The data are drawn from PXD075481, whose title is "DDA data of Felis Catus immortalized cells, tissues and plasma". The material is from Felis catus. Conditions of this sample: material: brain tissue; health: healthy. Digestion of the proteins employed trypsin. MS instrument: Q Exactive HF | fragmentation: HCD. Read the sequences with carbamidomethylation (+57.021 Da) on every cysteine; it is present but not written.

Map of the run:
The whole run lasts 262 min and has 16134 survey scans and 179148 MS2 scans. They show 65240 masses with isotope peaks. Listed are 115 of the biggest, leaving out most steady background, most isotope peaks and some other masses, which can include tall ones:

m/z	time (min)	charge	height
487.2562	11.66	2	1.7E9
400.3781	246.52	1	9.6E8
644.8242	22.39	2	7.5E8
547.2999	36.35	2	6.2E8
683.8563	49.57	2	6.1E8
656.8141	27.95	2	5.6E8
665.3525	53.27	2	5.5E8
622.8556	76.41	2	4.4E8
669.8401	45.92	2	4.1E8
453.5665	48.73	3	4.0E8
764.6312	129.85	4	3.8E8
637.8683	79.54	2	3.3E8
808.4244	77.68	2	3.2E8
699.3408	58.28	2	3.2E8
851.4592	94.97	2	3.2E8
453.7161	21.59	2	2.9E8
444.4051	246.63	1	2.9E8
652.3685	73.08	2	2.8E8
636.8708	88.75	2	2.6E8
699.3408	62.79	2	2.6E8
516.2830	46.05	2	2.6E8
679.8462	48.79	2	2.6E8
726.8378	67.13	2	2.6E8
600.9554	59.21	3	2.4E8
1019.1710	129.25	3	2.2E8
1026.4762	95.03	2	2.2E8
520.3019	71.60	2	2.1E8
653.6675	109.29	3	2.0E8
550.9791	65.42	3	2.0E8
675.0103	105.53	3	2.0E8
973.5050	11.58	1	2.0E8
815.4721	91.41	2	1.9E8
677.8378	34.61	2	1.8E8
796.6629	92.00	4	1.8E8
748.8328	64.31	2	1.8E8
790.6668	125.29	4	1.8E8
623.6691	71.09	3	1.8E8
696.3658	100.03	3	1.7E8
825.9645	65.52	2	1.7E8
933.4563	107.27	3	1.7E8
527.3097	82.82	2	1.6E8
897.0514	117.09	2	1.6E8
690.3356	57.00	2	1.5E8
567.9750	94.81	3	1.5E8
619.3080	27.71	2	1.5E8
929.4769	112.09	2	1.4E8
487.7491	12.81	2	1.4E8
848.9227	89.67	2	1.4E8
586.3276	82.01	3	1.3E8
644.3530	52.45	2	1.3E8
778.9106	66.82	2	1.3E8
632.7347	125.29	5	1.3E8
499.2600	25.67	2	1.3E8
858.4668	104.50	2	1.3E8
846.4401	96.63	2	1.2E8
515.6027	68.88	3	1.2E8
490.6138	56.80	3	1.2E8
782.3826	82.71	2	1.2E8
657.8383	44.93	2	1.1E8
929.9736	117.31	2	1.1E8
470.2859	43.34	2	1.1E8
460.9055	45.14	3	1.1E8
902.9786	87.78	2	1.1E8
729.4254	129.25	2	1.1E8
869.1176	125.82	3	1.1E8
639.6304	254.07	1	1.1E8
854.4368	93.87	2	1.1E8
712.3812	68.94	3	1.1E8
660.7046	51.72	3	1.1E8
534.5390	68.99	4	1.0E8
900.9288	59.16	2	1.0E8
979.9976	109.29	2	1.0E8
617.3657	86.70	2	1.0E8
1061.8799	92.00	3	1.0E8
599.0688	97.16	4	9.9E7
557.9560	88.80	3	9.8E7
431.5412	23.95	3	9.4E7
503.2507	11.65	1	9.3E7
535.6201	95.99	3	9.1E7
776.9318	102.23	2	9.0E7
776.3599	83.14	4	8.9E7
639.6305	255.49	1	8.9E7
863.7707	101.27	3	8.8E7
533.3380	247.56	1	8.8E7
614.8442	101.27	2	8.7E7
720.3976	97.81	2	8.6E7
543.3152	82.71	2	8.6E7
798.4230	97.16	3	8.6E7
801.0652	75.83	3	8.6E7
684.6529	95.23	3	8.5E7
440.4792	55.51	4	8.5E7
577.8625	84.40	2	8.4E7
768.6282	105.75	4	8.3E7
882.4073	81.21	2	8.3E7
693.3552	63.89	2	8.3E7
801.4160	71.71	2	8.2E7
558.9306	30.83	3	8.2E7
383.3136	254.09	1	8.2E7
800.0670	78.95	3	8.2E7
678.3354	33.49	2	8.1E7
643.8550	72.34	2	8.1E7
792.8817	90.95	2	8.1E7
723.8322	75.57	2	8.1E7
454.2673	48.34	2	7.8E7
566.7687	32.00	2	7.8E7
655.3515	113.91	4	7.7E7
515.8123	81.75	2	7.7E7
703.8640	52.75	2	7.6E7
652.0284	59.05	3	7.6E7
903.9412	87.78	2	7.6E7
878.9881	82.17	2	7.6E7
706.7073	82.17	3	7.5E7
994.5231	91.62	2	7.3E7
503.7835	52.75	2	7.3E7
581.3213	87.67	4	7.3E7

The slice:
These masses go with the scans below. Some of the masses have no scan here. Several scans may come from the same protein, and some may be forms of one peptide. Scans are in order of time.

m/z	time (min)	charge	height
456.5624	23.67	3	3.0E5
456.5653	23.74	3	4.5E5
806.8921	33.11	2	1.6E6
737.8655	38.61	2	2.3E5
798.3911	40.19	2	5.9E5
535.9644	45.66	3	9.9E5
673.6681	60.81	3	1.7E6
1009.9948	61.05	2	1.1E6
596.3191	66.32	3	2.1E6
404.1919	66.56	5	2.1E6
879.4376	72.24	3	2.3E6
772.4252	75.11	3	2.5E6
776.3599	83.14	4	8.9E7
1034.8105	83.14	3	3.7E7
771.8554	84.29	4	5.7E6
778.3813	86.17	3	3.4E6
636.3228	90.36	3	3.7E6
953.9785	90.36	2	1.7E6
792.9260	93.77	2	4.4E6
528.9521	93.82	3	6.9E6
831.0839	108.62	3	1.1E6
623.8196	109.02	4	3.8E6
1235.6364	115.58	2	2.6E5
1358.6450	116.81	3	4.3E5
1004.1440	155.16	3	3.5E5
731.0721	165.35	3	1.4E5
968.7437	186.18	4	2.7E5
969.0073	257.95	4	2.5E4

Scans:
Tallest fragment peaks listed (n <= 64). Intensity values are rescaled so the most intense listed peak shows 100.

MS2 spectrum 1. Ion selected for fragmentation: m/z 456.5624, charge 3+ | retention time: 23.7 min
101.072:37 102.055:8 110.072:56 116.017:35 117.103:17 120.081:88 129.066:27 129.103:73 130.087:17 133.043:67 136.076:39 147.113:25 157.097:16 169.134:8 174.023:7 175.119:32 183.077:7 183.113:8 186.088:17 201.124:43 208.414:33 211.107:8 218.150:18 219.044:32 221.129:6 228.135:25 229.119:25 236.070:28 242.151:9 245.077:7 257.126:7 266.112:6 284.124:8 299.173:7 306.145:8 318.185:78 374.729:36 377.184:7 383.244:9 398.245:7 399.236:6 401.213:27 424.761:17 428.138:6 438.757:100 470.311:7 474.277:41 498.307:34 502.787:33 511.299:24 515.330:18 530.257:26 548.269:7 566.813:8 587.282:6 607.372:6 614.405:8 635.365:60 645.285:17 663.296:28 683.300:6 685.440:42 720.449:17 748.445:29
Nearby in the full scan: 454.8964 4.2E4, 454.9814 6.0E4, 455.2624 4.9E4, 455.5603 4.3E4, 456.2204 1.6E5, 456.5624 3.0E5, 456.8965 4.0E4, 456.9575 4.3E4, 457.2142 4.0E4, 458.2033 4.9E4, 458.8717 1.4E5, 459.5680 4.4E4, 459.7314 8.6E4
Proposed sequence: REIVHLQAGQCG
Posterior probability: 50%
Other possibilities: REIVHIQAGQCG (50%)
The sequence fits with Ile and with Leu.
Protein: Tubulin beta chain (TUBB2B, M3WL14)
Ions assigned (first sequence):
imm Q	101.072
imm E	102.055
imm H	110.072
imm C(cam)	133.043
y2	236.070
internal QAG	257.126
b5²⁺	318.185
b6²⁺	374.729
b3	399.236
b7²⁺	438.757
a4	470.311
b8²⁺	474.277
b4	498.307
b9²⁺	502.787
b10²⁺	566.813
a5	607.372
b5	635.365
a6	720.449
b6	748.445

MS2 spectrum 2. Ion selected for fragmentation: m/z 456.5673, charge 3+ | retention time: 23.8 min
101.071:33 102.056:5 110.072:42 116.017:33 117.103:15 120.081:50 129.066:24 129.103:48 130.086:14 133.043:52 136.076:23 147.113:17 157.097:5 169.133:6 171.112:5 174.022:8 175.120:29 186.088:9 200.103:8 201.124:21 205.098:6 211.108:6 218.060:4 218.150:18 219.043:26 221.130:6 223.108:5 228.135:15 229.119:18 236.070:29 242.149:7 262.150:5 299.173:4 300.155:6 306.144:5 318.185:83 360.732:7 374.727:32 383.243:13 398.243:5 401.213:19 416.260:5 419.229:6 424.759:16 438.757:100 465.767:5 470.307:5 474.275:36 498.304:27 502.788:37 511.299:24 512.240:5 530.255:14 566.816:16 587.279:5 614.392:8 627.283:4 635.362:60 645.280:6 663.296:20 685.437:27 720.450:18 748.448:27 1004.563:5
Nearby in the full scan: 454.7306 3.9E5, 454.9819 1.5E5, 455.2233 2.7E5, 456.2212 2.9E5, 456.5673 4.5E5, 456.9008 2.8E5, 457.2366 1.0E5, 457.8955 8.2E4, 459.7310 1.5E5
Proposed sequence: REIVHLQAGQCG
Posterior probability: 50%
Other possibilities: REIVHIQAGQCG (50%)
The sequence fits with Ile and with Leu.
Protein: Tubulin beta chain (TUBB2B, M3WL14)
Ions assigned (first sequence):
imm Q	101.071
imm E	102.056
imm H	110.072
internal AG	129.066
imm C(cam)	133.043
internal GQ	186.088
internal QA	200.103
y2-H2O	218.060
y2	236.070
internal LQ	242.149
b5²⁺	318.185
b6²⁺	374.727
b7²⁺	438.757
b8-NH3²⁺	465.767
a4	470.307
b8²⁺	474.275
b4	498.304
b9²⁺	502.788
b10²⁺	566.816
b5	635.362
a6	720.450
b6	748.448
b9	1004.563

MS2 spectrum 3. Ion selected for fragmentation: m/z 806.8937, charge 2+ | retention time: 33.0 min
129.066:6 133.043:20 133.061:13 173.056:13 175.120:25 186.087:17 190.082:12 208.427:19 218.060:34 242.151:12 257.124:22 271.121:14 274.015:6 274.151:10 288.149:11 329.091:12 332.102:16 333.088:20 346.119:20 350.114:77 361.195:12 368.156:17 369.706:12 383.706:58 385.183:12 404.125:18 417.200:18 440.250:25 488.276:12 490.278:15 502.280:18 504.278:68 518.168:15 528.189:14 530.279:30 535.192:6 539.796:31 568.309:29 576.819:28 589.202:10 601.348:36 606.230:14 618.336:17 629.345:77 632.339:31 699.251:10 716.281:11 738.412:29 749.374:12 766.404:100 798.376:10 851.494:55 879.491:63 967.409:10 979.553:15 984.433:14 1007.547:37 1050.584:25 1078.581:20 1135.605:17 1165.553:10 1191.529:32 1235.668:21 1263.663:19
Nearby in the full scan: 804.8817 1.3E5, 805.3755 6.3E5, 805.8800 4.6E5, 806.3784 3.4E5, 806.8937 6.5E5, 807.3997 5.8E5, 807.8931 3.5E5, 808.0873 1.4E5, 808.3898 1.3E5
Proposed sequence: MREIVHLQAGQCGN
Posterior probability: 50%
Other possibilities: MREIVHIQAGQCGN (50%)
The sequence fits with Ile and with Leu.
Protein: Tubulin beta chain (TUBB2B, M3WL14)
Ions assigned (first sequence):
internal AG	129.066
imm C(cam)	133.043
y1	133.061
y2-NH3	173.056
internal GQ	186.087
y2	190.082
internal CG	218.060
internal LQ	242.151
internal QAG	257.124
b2-NH3	271.121
b2	288.149
y3-H2O	332.102
y3-NH3	333.088
internal GQC	346.119
y3	350.114
internal QAGQ	385.183
b7²⁺	440.250
a4	502.280
b8²⁺	504.278
y5-NH3	518.168
b4	530.279
y5	535.192
b9²⁺	539.796
b10²⁺	568.309
y6-NH3	589.202
a5	601.348
y6	606.230
b5	629.345
b11²⁺	632.339
a6	738.412
b6-NH3	749.374
b6	766.404
p-NH3²⁺	798.376
a7	851.494
b7	879.491
y9-NH3	967.409
a8	979.553
y9	984.433
b8	1007.547
a9	1050.584
b9	1078.581
b10	1135.605
a11	1235.668
b11	1263.663

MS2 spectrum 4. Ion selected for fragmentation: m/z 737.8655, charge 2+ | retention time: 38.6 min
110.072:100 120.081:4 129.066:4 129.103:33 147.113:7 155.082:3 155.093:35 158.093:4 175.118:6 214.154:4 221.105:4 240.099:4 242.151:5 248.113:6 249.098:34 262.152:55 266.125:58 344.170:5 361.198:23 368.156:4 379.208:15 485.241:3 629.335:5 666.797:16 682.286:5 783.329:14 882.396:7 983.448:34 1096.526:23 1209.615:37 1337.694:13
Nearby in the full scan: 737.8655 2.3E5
Proposed sequence: HQLITVTMSSDSR
Posterior probability: 99%
Protein: Dihydrolipoamide acetyltransferase component of pyruvate dehydrogenase complex (PDHX, A0ABI7YLK9)
Ions assigned:
imm H	110.072
y1-NH3	158.093
y1	175.118
internal QL-CO	214.154
internal QL	242.151
b2-H2O	248.113
b2-NH3	249.098
y2	262.152
b2	266.125
b3-H2O	361.198
b3	379.208
y6	682.286
y7	783.329
y8	882.396
y9	983.448
y10	1096.526
y11	1209.615

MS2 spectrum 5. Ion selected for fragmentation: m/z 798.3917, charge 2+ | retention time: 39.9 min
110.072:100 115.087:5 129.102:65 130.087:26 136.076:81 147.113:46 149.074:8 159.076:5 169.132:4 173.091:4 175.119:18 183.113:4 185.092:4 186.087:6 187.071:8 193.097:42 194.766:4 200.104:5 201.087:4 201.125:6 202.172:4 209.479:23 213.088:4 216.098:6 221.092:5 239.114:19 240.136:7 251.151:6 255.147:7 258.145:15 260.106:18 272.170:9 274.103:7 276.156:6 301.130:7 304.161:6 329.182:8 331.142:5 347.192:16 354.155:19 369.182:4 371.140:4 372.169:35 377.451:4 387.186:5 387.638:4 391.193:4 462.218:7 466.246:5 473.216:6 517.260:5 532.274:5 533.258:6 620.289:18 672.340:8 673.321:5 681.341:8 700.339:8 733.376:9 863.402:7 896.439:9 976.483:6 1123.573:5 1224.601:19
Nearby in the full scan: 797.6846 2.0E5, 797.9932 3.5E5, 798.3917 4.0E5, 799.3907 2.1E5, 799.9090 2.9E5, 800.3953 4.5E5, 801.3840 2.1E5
Proposed sequence: AYHTNLYLSADAEK
Posterior probability: 99%
Protein: 5'-nucleotidase, cytosolic IA (NT5C1A, A0ABI8AHL0)
Ions assigned:
imm H	110.072
y1-H2O	129.102
y1-NH3	130.087
imm Y	136.076
y1	147.113
internal SA	159.076
internal AE-CO	173.091
internal LS-H2O	183.113
internal AD	187.071
internal AE	201.087
internal LS	201.125
internal TN	216.098
internal HT	239.114
y2-H2O	258.145
internal SAD	274.103
y2	276.156
internal YH	301.130
y3-H2O	329.182
y3	347.192
b3-H2O	354.155
b3	372.169
internal LSAD	387.186
y4	462.218
internal HTNL	466.246
b4	473.216
b9²⁺	532.274
y5	533.258
y6	620.289
y12-H2O²⁺	672.340
y12²⁺	681.341
b6	700.339
y7	733.376
b7	863.402
y8	896.439
b8	976.483
y10	1123.573
y11	1224.601

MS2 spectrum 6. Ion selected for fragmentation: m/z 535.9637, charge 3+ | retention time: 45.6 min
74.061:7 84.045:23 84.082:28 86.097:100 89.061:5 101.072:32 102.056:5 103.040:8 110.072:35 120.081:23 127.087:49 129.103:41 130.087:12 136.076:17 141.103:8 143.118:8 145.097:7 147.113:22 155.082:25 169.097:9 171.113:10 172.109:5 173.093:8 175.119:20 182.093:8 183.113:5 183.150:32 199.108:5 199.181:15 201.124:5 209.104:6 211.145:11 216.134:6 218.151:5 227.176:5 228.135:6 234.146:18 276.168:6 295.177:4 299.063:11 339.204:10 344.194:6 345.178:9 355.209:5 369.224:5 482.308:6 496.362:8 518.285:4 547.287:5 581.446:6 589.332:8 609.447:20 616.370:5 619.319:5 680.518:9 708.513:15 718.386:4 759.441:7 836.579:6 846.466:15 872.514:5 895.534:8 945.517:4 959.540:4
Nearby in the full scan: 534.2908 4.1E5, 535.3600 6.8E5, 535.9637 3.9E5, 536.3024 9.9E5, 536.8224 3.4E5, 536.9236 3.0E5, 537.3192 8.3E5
Proposed sequence: GPPAPLQVQVTYHAK
Posterior probability: 99%
Protein: non-specific serine/threonine protein kinase (WNK2, A0ABI7X287)
Ions assigned:
y1²⁺	74.061
imm Q-NH3	84.045
imm K-NH3	84.082
imm L/I	86.097
imm Q	101.072
imm H	110.072
a2	127.087
y1-H2O	129.103
y1-NH3	130.087
imm Y	136.076
y1	147.113
b2	155.082
y2-NH3	201.124
y2	218.151
internal PLQ	339.204
y3	355.209
y5	619.319
y6	718.386
y8	945.517
Likely also present: RLLLLVQSK, 2+, precursor 535.36. Ions: y2 234.146, b4 496.362, b5 609.447, b6 708.513, b7 836.579

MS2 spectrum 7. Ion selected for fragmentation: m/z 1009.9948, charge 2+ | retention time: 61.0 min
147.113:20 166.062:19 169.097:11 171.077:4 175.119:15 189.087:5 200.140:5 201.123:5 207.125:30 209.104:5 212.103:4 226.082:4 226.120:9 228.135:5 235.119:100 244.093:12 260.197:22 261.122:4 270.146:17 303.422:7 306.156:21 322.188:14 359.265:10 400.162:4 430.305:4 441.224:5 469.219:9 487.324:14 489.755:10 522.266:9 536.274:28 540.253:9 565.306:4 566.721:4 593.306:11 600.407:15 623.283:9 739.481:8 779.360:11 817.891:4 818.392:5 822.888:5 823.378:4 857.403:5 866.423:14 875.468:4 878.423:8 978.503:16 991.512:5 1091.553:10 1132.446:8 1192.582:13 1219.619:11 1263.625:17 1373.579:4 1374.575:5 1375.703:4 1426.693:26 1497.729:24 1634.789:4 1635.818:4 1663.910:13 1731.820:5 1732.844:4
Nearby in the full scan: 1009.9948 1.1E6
Proposed sequence: STVPHAYATTDCDLGAVLK
Posterior probability: 99%
Protein: Dihydrolipoamide acetyltransferase component of pyruvate dehydrogenase complex (PDHX, A0ABI7YLK9)
Ions assigned:
y1	147.113
b2-H2O	171.077
b2	189.087
internal GAV	228.135
y2	260.197
b3-H2O	270.146
internal PHA	306.156
y3	359.265
y4	430.305
internal PHAY	469.219
y5	487.324
b5	522.266
internal PHAYA	540.253
a6	565.306
b6	593.306
y6	600.407
y15²⁺	817.891
y15²⁺ iso1	818.392
y16-H2O²⁺	857.403
y16²⁺	866.423
y8	875.468
y10	1091.553
y11	1192.582
y12	1263.625
y13	1426.693
y14	1497.729
y15	1634.789
y16	1731.820
Likely also present: NETGGGEGVEVLVNEPYEK, 2+, precursor 1010.50. Ions: b2 244.093, y4 536.274, y6 779.360, y7 878.423, y8 991.512, y10 1219.619, y12 1375.703

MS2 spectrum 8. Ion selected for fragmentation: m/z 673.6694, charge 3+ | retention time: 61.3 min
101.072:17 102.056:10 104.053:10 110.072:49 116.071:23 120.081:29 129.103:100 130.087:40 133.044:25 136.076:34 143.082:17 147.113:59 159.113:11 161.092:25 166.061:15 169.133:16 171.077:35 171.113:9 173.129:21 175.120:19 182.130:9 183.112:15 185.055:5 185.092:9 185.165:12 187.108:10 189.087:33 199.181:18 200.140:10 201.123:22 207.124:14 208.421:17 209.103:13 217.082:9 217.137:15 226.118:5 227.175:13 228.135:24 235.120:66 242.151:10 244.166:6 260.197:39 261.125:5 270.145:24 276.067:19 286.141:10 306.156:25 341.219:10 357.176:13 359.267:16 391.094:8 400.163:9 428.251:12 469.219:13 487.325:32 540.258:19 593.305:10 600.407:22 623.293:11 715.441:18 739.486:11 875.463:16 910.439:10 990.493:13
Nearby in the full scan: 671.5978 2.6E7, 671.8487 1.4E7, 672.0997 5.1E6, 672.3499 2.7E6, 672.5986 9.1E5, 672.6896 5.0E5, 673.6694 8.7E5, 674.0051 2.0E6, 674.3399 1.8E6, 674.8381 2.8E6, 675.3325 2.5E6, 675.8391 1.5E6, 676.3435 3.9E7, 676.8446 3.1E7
The same neutral mass as scan 7, at another charge and at about the same time. The peaks in common include that scan's b2, b6, y1, y2, y3, y5, y6 and y8.
Proposed sequence: STVPHAYATTDCDLGAVLK
Posterior probability: 99%
Protein: Dihydrolipoamide acetyltransferase component of pyruvate dehydrogenase complex (PDHX, A0ABI7YLK9)
Ions assigned:
imm H	110.072
y1-H2O	129.103
y1-NH3	130.087
imm C(cam)	133.044
imm Y	136.076
y1	147.113
a2	161.092
b2-H2O	171.077
b2	189.087
internal GAV	228.135
internal LGA	242.151
y5²⁺	244.166
y2	260.197
b3-H2O	270.145
internal DLG	286.141
internal PHA	306.156
internal LGAV	341.219
internal DLGA	357.176
y3	359.267
internal DCD	391.094
internal PHAY	469.219
y5	487.325
internal PHAYA	540.258
b6	593.305
y6	600.407
y7	715.441
y8	875.463
b9-H2O	910.439
y9	990.493

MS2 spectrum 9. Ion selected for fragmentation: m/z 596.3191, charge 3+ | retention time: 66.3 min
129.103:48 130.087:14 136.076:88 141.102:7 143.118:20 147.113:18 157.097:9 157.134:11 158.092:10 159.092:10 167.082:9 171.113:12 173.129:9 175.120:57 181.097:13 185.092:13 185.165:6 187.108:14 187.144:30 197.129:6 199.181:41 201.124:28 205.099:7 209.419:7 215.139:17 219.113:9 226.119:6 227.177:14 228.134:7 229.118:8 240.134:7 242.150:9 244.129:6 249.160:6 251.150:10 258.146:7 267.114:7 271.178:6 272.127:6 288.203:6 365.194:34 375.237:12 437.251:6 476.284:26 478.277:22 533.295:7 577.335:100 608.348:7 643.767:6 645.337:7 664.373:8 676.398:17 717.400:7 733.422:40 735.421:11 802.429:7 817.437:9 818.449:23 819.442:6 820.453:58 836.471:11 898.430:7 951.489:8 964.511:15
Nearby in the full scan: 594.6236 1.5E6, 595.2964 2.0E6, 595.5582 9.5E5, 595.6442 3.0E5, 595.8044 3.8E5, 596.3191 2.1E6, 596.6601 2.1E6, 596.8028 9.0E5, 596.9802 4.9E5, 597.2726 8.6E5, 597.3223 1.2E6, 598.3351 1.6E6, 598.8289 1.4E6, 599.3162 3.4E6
Proposed sequence: LNHLVSATMSGVTTSLR
Posterior probability: 99%
Protein: a variant or close relative of Tubulin beta chain (TUBB2B, M3WL14)
Ions assigned:
internal GV-CO	129.103
internal GV	157.097
y1-NH3	158.092
internal VT-CO	173.129
y1	175.120
internal VS	187.108
internal VT	201.124
internal SGV-H2O	226.119
b2	228.134
internal VSA-H2O	240.134
internal SGV	244.129
internal HL	251.150
internal VSA	258.146
y2-NH3	271.178
y2	288.203
b3	365.194
y3	375.237
internal HLVS	437.251
y4	476.284
b4	478.277
b6	664.373
y6	676.398
b7-H2O	717.400
y7	733.422
b7	735.421
b8-H2O	818.449
b8-NH3	819.442
y8	820.453
b8	836.471
y9	951.489

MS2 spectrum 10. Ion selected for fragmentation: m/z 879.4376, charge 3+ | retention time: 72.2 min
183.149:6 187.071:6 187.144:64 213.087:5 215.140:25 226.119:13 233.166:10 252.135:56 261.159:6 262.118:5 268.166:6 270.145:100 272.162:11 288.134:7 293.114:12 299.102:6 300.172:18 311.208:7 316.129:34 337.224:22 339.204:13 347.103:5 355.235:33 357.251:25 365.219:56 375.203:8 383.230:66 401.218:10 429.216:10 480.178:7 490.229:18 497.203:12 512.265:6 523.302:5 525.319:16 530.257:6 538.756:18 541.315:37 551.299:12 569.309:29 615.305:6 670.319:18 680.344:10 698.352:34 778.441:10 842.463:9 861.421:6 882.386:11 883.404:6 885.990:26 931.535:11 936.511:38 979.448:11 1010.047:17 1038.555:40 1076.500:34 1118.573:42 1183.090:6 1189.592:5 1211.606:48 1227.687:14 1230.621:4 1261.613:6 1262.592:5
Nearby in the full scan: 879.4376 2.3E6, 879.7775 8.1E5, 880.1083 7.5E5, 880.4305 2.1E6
Proposed sequence: TLGECGFTSQTARPQAPATVGLAFR
Posterior probability: 90%
Protein: Elongin B (ELOB, A0ABI7WK18)
Ions assigned:
a2	187.144
b2	215.140
internal PAT-H2O	252.135
internal PAT	270.145
b3	272.162
internal GEC	347.103
y15²⁺	778.441
y16²⁺	842.463
y17²⁺	885.990
y9	931.535
y18²⁺	936.511
y19²⁺	1010.047
y20²⁺	1038.555
y21²⁺	1118.573
y22²⁺	1183.090
y23²⁺	1211.606
y12	1227.687

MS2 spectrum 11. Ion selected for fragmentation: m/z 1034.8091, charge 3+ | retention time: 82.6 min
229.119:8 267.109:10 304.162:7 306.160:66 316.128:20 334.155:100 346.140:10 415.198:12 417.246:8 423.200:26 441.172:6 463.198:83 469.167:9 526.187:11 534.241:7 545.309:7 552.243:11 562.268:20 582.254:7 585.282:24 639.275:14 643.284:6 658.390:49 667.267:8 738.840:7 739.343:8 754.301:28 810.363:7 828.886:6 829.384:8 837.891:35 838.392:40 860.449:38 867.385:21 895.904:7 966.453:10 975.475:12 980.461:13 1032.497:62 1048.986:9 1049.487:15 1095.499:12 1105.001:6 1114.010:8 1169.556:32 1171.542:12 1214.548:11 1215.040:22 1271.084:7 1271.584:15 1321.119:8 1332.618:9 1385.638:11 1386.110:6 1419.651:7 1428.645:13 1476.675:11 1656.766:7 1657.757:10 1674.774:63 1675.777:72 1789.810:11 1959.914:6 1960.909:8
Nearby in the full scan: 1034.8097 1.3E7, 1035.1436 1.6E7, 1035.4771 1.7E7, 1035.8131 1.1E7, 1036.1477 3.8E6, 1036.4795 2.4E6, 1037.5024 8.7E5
Proposed sequence: FWEVISDEHGIDPTGSYHGDSDLQLER
Posterior probability: 99%
Protein: Tubulin beta chain (TUBB2B, M3WL14)
Ions assigned:
internal EV	229.119
internal EH	267.109
y2	304.162
a2	306.160
internal WE	316.128
b2	334.155
internal WEV	415.198
y3	417.246
internal HGID	423.200
b3	463.198
internal SDEH	469.167
y4	545.309
b4	562.268
y10²⁺	585.282
internal PTGSYH	643.284
y5	658.390
y13²⁺	738.840
y13²⁺ iso1	739.343
y15-H2O²⁺	828.886
y15-NH3²⁺	829.384
y15²⁺	837.891
y15²⁺ iso1	838.392
y7	860.449
y8	975.475
y18²⁺	980.461
y9	1032.497
y19²⁺	1048.986
y19²⁺ iso1	1049.487
y20-NH3²⁺	1105.001
y10	1169.556
y22²⁺	1214.548
y22²⁺ iso1	1215.040
y23²⁺	1271.084
y23²⁺ iso1	1271.584
y11	1332.618
y12	1419.651
b12	1428.645
y13	1476.675
y15-H2O	1656.766
y15-NH3	1657.757
y15	1674.774
y15 iso1	1675.777
y16	1789.810
y18	1959.914
y18 iso1	1960.909

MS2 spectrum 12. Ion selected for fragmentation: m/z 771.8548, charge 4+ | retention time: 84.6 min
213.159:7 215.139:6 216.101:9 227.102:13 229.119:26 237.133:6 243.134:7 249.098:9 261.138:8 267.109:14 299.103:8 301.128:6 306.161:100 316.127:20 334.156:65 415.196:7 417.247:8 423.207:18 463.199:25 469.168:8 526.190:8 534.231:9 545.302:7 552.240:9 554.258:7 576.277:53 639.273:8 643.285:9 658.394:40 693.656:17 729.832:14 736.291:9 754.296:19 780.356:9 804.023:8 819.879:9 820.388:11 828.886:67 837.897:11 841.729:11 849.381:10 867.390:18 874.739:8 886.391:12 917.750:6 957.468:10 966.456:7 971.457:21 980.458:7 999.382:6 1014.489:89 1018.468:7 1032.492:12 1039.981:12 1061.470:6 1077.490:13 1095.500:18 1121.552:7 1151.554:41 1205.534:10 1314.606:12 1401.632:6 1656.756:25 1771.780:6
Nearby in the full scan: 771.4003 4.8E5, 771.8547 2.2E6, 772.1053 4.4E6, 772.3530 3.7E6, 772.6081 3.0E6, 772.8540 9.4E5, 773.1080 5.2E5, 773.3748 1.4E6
Proposed sequence: unassigned

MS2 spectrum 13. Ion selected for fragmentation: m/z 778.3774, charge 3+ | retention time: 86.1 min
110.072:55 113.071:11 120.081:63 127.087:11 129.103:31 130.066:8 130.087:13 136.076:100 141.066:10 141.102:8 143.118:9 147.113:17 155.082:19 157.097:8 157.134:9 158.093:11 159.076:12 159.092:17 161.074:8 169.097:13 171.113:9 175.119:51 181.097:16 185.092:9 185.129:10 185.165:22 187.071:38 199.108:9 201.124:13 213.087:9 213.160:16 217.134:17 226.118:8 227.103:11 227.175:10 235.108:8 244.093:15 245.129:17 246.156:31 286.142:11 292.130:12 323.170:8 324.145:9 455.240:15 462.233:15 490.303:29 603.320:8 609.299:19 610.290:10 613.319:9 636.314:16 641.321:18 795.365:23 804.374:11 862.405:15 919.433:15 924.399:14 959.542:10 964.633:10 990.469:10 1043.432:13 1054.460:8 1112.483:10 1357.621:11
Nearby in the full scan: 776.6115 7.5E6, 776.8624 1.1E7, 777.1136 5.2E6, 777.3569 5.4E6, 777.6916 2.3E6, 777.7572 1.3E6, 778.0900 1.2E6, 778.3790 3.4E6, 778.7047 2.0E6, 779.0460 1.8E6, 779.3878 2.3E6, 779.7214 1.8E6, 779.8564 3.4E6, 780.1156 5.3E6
Proposed sequence: YQLEHENEPFSPGPAFPFVK
Posterior probability: 90%
Protein: 5'-nucleotidase, cytosolic IA (NT5C1A, A0ABI8AHL0)
Ions assigned:
imm H	110.072
imm F	120.081
y1-H2O	129.103
y1-NH3	130.087
imm Y	136.076
y1	147.113
internal GPA	226.118
b2	292.130
internal PGPA	323.170
y4	490.303
y9	959.542
Likely also present: KIGQPTLLLYVDAGPETMTQR, 3+, precursor 777.75. Ions: y1 175.119, y5 636.314, y7 862.405, y8 919.433, y9 990.469

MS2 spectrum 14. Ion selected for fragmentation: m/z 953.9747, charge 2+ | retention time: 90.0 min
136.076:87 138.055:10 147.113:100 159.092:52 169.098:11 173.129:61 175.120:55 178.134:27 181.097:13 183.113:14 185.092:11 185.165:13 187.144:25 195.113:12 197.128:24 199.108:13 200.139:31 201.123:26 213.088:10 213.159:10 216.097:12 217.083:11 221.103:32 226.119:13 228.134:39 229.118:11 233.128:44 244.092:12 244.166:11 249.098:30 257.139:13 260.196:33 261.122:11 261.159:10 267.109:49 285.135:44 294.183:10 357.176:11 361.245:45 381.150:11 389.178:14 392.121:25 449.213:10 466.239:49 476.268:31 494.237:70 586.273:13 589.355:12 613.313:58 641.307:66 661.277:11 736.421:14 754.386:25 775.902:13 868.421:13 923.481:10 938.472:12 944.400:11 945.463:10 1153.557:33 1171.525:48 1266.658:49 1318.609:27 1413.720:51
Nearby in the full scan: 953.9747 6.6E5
Proposed sequence: LNEHFLNTSDFLDTIK
Posterior probability: 99%
Protein: Isocitrate dehydrogenase [NADP] (IDH2, A0ABI7YM89)
Ions assigned:
y1	147.113
a2	200.139
internal LD-CO	201.123
internal NT	216.097
internal DT	217.083
b2	228.134
internal LD	229.118
internal NE	244.092
internal EH-H2O	249.098
internal HF-CO	257.139
y2	260.196
internal FL	261.159
internal EH	267.109
internal HF	285.135
b3	357.176
y3	361.245
internal NEH	381.150
a4	466.239
y4	476.268
b4	494.237
b10²⁺	586.273
y5	589.355
b5	641.307
y6	736.421
b6	754.386
y13²⁺	775.902
b7	868.421
y8	938.472
p-NH3²⁺	945.463
y10	1153.557
b10	1171.525
y11	1266.658
b11	1318.609
y12	1413.720

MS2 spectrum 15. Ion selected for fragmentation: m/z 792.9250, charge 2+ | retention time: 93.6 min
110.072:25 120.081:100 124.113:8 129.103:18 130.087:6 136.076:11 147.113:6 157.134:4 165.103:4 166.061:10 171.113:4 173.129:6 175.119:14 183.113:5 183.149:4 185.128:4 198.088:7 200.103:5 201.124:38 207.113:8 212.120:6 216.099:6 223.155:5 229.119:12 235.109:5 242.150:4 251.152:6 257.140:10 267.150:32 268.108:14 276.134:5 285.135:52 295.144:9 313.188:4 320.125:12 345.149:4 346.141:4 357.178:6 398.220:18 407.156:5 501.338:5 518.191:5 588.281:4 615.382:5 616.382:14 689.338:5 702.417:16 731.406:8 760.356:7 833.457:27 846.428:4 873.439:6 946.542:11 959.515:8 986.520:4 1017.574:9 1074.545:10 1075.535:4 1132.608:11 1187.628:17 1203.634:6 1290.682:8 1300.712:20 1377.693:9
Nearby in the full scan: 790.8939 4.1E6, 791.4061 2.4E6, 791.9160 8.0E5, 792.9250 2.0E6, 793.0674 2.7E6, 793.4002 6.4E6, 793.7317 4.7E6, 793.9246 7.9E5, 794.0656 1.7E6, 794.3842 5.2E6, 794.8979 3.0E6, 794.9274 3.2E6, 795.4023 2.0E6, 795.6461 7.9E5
Proposed sequence: FHLLDIDDLQSIR
Posterior probability: 99%
Protein: Carbonyl reductase (NADPH) (A0ABI8AGH8)
Ions assigned:
imm H	110.072
imm F	120.081
internal SI-CO	173.129
y1	175.119
internal SI-H2O	183.113
internal QS-H2O	198.088
internal SI	201.124
internal QS	216.099
internal HL-CO	223.155
internal LD	229.119
internal LQ	242.150
internal HL	251.152
a2	257.140
b2	285.135
internal DLQ	357.178
b3	398.220
y5	616.382
y6	731.406
y7	846.428
y8	959.515
y9	1074.545
y10	1187.628
y11	1300.712

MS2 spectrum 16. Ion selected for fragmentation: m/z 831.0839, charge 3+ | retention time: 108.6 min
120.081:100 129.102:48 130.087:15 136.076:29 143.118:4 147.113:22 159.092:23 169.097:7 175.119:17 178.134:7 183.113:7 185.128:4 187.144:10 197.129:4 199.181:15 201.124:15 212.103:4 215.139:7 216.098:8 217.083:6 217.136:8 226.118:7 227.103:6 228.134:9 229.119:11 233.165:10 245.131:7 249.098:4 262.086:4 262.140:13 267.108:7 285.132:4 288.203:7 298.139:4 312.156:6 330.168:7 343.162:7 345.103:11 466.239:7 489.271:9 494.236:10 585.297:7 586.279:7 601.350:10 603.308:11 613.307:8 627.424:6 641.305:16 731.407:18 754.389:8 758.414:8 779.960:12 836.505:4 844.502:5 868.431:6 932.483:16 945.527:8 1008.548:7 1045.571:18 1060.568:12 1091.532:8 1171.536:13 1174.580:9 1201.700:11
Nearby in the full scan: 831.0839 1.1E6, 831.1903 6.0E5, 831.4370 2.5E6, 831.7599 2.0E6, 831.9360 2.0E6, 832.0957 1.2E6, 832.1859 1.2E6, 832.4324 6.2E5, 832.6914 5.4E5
Compared with scan 14, this peptide measures about 584.30 Da heavier. Recurring here: that scan's b2, b4, b5, b6, b7, b10, b10²⁺ and y1. Shifted by that mass: scan 14's y2 to 844.502 (y7 here), y3 to 945.527 (y8 here), y4 to 1060.568 (y9 here).
Proposed sequence: LNEHFLNTSDFLDTIKNNLDK
Posterior probability: 99%
Protein: Isocitrate dehydrogenase [NADP] (IDH2, A0ABI7YM89)
Ions assigned:
imm F	120.081
y1-H2O	129.102
y1-NH3	130.087
y1	147.113
internal TI-CO	187.144
internal TI-H2O	197.129
internal LD-CO	201.124
internal TI	215.139
internal NT	216.098
internal DT	217.083
b2	228.134
internal LD	229.119
internal EH-H2O	249.098
y2	262.140
internal EH	267.108
internal HF	285.132
b5-H2O²⁺	312.156
internal LDT	330.168
internal NLD	343.162
a4	466.239
y4	489.271
b4	494.236
y5-H2O	585.297
b10²⁺	586.279
y5	603.308
a5	613.307
b5	641.305
y6	731.407
b6	754.389
y7	844.502
b7	868.431
y8	945.527
y9	1060.568
b10	1171.536

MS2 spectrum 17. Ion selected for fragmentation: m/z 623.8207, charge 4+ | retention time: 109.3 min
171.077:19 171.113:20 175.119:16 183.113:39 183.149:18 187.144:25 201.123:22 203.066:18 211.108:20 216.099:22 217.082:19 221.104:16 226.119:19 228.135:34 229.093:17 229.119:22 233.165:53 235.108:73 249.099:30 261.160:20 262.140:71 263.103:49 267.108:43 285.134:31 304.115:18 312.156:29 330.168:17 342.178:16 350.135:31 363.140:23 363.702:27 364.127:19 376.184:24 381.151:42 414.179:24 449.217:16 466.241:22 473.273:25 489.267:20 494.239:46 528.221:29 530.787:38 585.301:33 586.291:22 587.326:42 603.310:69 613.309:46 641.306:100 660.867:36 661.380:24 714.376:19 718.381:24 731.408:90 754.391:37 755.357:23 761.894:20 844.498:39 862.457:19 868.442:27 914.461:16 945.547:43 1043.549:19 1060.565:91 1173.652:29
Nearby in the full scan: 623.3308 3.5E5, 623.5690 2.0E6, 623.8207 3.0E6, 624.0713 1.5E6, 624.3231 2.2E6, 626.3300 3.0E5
Proposed sequence: LNEHFLNTSDFLDTIKNNLDK at M+1
Posterior probability: 98%
Protein: Isocitrate dehydrogenase [NADP] (IDH2, A0ABI7YM89)
Ions assigned:
internal LD-CO	201.123
internal SD	203.066
b2-NH3	211.108
internal NT	216.099
internal DT	217.082
b2	228.135
internal NN	229.093
internal LD	229.119
internal FL-CO	233.165
internal DF-CO	235.108
internal EH-H2O	249.099
internal FL	261.160
y2	262.140
internal DF	263.103
internal EH	267.108
internal HF	285.134
internal TSD	304.115
b5-H2O²⁺	312.156
internal LDT	330.168
internal NNL	342.178
internal SDF	350.135
internal NEH-H2O	363.140
internal NEH	381.151
internal EHF	414.179
a4	466.241
y8²⁺	473.273
y4	489.267
b4	494.239
internal NEHF	528.221
y9²⁺	530.787
y5-H2O	585.301
y5-NH3	586.291
y10²⁺	587.326
y5	603.310
a5	613.309
b5	641.306
y11²⁺	660.867
y6-NH3	714.376
y12²⁺	718.381
y6	731.408
b6	754.391
y13²⁺	761.894
y7	844.498
b7	868.442
y8	945.547
y9-NH3	1043.549
y9	1060.565
y10	1173.652

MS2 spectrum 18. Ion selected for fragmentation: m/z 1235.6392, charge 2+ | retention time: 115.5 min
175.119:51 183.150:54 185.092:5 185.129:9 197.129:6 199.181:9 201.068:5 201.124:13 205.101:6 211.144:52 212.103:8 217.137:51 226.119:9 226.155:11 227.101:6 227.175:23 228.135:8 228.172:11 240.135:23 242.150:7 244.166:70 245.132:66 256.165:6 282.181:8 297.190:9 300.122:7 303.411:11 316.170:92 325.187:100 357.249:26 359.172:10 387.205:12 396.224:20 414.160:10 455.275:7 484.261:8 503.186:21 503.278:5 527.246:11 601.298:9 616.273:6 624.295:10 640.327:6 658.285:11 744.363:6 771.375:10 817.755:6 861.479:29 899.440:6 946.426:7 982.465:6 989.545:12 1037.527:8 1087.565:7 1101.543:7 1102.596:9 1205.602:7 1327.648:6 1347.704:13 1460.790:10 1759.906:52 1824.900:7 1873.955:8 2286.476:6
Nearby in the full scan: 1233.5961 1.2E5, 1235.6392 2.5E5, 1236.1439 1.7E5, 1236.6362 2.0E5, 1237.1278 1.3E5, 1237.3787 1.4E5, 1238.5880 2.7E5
Proposed sequence: MLAAPINPSDINMIQGNYGLLPK
Posterior probability: 99%
Protein: Enoyl-[acyl-carrier-protein] reductase, mitochondrial (MECR, A0ABI8A2T1)
Ions assigned:
a2	217.137
y2-H2O	226.155
internal AAP	240.135
y2	244.166
b2	245.132
internal LAA	256.165
internal API	282.181
b3	316.170
internal PIN	325.187
y3	357.249
internal INM	359.172
b4	387.205
internal APIN	396.224
internal NPSD	414.160
b5	484.261
internal PSDIN	527.246
internal PINPSD	624.295
internal PSDINM	658.285
y8	861.479
y9	989.545
y12	1347.704
y13	1460.790
y16	1759.906
y17	1873.955

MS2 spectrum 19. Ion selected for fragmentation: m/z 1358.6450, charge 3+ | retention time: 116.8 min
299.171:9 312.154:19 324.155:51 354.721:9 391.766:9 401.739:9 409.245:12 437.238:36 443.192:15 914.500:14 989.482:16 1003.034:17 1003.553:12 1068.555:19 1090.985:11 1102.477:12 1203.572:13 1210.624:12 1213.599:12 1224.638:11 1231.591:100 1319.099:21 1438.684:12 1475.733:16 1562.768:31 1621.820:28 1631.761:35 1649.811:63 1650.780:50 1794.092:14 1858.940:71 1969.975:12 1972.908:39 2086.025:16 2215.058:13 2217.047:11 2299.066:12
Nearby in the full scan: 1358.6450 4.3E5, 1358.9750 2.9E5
Proposed sequence: ADDAFEALRIEPFSSPPELPDVMKPQDSGSSANEQAVQ at M+1
Posterior probability: 35%
Other possibilities: ADDAFEALRIEPFSSPPELPDVMKPQDSGSSAN(deam)EQAVQ (10%); ADDAFEALRIEPFSSPPELPDVMKPQDSGSSANEQAVQ(deam) (5%); none of these (50%)
The 1 Da shift has two readings: isotope or deamidation.
Protein: Elongin B (ELOB, A0ABI7WK18), if the peptide is right
Ions assigned (first sequence):
internal ANEQ	443.192
b9	989.482
y23-H2O²⁺	1203.572
b11-H2O	1213.599
b11	1231.591
b13	1475.733
b14	1562.768
b15-H2O	1631.761
b15	1649.811
b18	1972.908
b19	2086.025

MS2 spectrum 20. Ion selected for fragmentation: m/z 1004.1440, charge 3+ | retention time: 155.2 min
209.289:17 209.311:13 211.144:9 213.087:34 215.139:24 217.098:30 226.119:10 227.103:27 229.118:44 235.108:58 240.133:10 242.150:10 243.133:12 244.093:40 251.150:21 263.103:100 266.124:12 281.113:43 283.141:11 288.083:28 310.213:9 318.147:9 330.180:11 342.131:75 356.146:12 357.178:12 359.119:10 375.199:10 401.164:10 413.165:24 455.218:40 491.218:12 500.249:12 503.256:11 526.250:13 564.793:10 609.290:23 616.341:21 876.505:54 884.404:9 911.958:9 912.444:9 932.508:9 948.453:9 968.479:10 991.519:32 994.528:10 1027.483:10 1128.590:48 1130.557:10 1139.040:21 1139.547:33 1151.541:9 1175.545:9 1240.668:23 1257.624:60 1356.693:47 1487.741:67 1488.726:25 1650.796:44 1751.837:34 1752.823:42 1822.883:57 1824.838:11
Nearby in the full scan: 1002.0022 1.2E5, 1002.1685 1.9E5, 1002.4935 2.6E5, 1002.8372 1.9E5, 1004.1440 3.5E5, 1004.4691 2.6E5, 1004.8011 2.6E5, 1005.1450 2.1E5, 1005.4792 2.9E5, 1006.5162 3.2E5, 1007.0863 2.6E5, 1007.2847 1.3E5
Proposed sequence: FDLDGDAPDEIATYMVEHDFILQAER
Posterior probability: 99%
Protein: non-specific serine/threonine protein kinase (WNK2, A0ABI7X287)
Ions assigned:
internal PD	213.087
internal EI-CO	215.139
internal DL	229.118
a2	235.108
internal LQ	242.150
internal EI	243.133
internal GDA	244.093
b2	263.103
internal DGD	288.083
internal PDE	342.131
internal DGDA	359.119
y3	375.199
internal DLDG	401.164
internal APDE	413.165
b4	491.218
y4	503.256
internal PDEIA	526.250
y9²⁺	564.793
y5	616.341
y7	876.505
y15²⁺	911.958
y16²⁺	968.479
y8	991.519
y9	1128.590
y19²⁺	1139.040
y19²⁺ iso1	1139.547
y10	1257.624
y11	1356.693
y12	1487.741
y13	1650.796
y14	1751.837
y15	1822.883

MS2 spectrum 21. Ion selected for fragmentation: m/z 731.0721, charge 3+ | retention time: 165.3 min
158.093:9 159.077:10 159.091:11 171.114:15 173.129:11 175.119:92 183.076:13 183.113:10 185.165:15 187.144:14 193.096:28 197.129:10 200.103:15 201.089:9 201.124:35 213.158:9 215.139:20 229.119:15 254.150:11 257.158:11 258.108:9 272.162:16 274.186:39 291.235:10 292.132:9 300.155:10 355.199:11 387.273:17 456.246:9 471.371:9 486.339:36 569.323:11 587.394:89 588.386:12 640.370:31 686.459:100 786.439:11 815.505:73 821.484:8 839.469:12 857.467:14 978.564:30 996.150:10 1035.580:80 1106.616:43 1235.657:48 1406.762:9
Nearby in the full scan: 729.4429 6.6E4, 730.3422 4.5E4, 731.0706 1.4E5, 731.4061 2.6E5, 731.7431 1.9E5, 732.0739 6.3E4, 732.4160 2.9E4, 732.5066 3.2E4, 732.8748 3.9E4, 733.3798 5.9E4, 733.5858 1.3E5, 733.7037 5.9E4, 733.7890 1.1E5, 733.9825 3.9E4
Proposed sequence: TGLTTLAQAVEAGYEVTVLVR
Posterior probability: 99%
Protein: NAD(P)-binding domain-containing protein (BLVRB, A0ABI8AMI3)
Ions assigned:
y1-NH3	158.093
b2	159.077
internal GL	171.114
internal VT-CO	173.129
y1	175.119
internal EA-H2O	183.076
internal VT-H2O	183.113
internal VL-CO	185.165
internal LT-CO	187.144
internal LT-H2O	197.129
internal AQ	200.103
internal EA	201.089
internal VT	201.124
internal VL	213.158
internal LT	215.139
internal VE	229.119
b3-H2O	254.150
y2-NH3	257.158
internal EAG	258.108
b3	272.162
y2	274.186
internal AGY	292.132
internal AVE	300.155
b4-H2O	355.199
y3	387.273
b5-H2O	456.246
y4	486.339
b6-H2O	569.323
y5	587.394
b7-H2O	640.370
y6	686.459
b8	786.439
y7	815.505
b9-H2O	839.469
b9	857.467
y8	978.564
y9	1035.580
y10	1106.616
y11	1235.657

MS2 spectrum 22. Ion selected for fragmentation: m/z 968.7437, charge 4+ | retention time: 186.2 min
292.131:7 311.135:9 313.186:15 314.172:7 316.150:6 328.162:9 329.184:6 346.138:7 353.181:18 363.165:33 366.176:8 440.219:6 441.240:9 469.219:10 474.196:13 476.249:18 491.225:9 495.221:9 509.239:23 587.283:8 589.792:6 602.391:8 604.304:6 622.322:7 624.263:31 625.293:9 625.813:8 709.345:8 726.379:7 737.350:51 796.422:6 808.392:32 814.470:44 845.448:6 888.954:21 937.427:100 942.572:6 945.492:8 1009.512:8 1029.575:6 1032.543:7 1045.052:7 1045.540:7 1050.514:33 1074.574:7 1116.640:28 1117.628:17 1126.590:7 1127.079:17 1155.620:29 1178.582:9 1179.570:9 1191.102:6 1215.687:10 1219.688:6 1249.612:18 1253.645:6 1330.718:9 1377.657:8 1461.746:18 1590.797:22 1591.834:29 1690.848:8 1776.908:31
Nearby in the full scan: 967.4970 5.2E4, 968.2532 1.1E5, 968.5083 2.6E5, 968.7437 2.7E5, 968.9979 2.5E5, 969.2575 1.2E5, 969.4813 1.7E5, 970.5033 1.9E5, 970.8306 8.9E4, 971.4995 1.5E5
Proposed sequence: no reliable match

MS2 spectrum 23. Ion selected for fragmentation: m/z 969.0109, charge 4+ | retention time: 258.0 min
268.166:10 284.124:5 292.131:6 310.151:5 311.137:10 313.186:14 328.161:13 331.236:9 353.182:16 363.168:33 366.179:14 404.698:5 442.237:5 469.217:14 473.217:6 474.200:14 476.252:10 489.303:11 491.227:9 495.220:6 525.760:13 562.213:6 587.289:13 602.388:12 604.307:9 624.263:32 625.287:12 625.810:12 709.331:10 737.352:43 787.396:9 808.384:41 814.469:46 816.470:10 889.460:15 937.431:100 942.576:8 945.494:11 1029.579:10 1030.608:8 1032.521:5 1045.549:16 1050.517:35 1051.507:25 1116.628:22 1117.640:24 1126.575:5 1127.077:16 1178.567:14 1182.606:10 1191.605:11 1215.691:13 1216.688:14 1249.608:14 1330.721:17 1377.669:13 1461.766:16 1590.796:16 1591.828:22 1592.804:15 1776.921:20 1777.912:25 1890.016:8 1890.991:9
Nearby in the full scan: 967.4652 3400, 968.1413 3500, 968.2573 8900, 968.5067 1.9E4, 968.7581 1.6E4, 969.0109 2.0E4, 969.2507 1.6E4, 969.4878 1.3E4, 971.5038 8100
Proposed sequence: unknown

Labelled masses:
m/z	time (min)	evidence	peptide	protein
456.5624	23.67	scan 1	REIVHLQAGQCG (I or L uncertain)	TUBB2B
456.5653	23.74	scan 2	REIVHLQAGQCG (I or L uncertain)	TUBB2B
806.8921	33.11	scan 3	MREIVHLQAGQCGN (I or L uncertain)	TUBB2B
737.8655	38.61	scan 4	HQLITVTMSSDSR	PDHX
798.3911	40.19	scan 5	AYHTNLYLSADAEK	NT5C1A
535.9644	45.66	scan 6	GPPAPLQVQVTYHAK	WNK2
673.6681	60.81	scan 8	STVPHAYATTDCDLGAVLK	PDHX
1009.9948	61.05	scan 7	STVPHAYATTDCDLGAVLK	PDHX
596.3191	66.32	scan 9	LNHLVSATMSGVTTSLR	a variant or close relative of TUBB2B
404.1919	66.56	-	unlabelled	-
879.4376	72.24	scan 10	TLGECGFTSQTARPQAPATVGLAFR	ELOB
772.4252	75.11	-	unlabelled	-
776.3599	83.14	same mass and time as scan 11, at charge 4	FWEVISDEHGIDPTGSYHGDSDLQLER	TUBB2B
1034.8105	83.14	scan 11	FWEVISDEHGIDPTGSYHGDSDLQLER	TUBB2B
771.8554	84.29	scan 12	unlabelled	-
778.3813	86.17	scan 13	YQLEHENEPFSPGPAFPFVK	NT5C1A
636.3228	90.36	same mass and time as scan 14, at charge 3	LNEHFLNTSDFLDTIK	IDH2
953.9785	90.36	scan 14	LNEHFLNTSDFLDTIK	IDH2
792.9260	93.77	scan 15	FHLLDIDDLQSIR	Carbonyl reductase (NADPH) (A0ABI8AGH8)
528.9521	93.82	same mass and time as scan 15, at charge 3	FHLLDIDDLQSIR	Carbonyl reductase (NADPH) (A0ABI8AGH8)
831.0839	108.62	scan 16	LNEHFLNTSDFLDTIKNNLDK	IDH2
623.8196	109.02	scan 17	LNEHFLNTSDFLDTIKNNLDK at M+1	IDH2
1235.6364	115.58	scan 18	MLAAPINPSDINMIQGNYGLLPK	MECR
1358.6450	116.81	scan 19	ADDAFEALRIEPFSSPPELPDVMKPQDSGSSANEQAVQ at M+1 (only a guess)	ELOB, if the peptide is right
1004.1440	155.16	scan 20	FDLDGDAPDEIATYMVEHDFILQAER	WNK2
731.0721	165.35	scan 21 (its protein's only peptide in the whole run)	TGLTTLAQAVEAGYEVTVLVR	BLVRB (rests on one peptide)
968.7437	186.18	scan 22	unlabelled	-
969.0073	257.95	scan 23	unlabelled	-

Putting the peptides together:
- Scans 1, 2, 3, 9 and 11: 4 peptides of Tubulin beta chain (TUBB2B, M3WL14) or of its close relatives.
- Scans 4, 7 and 8: 2 peptides of Dihydrolipoamide acetyltransferase component of pyruvate dehydrogenase complex (PDHX, A0ABI7YLK9). These scans cover residues 352-370 and 520-532 of its 557 residues.
- Scans 5 and 13: 2 peptides of 5'-nucleotidase, cytosolic IA (NT5C1A, A0ABI8AHL0). These scans cover residues 82-101 and 165-178 of its 368 residues.
- Scans 6 and 20: 2 peptides of non-specific serine/threonine protein kinase (WNK2, A0ABI7X287). These scans cover residues 564-578 and 1167-1192 of its 2197 residues.
- Scans 14, 16 and 17: 2 peptides of Isocitrate dehydrogenase [NADP] (IDH2, A0ABI7YM89). These scans cover residues 427-447 of its 452 residues.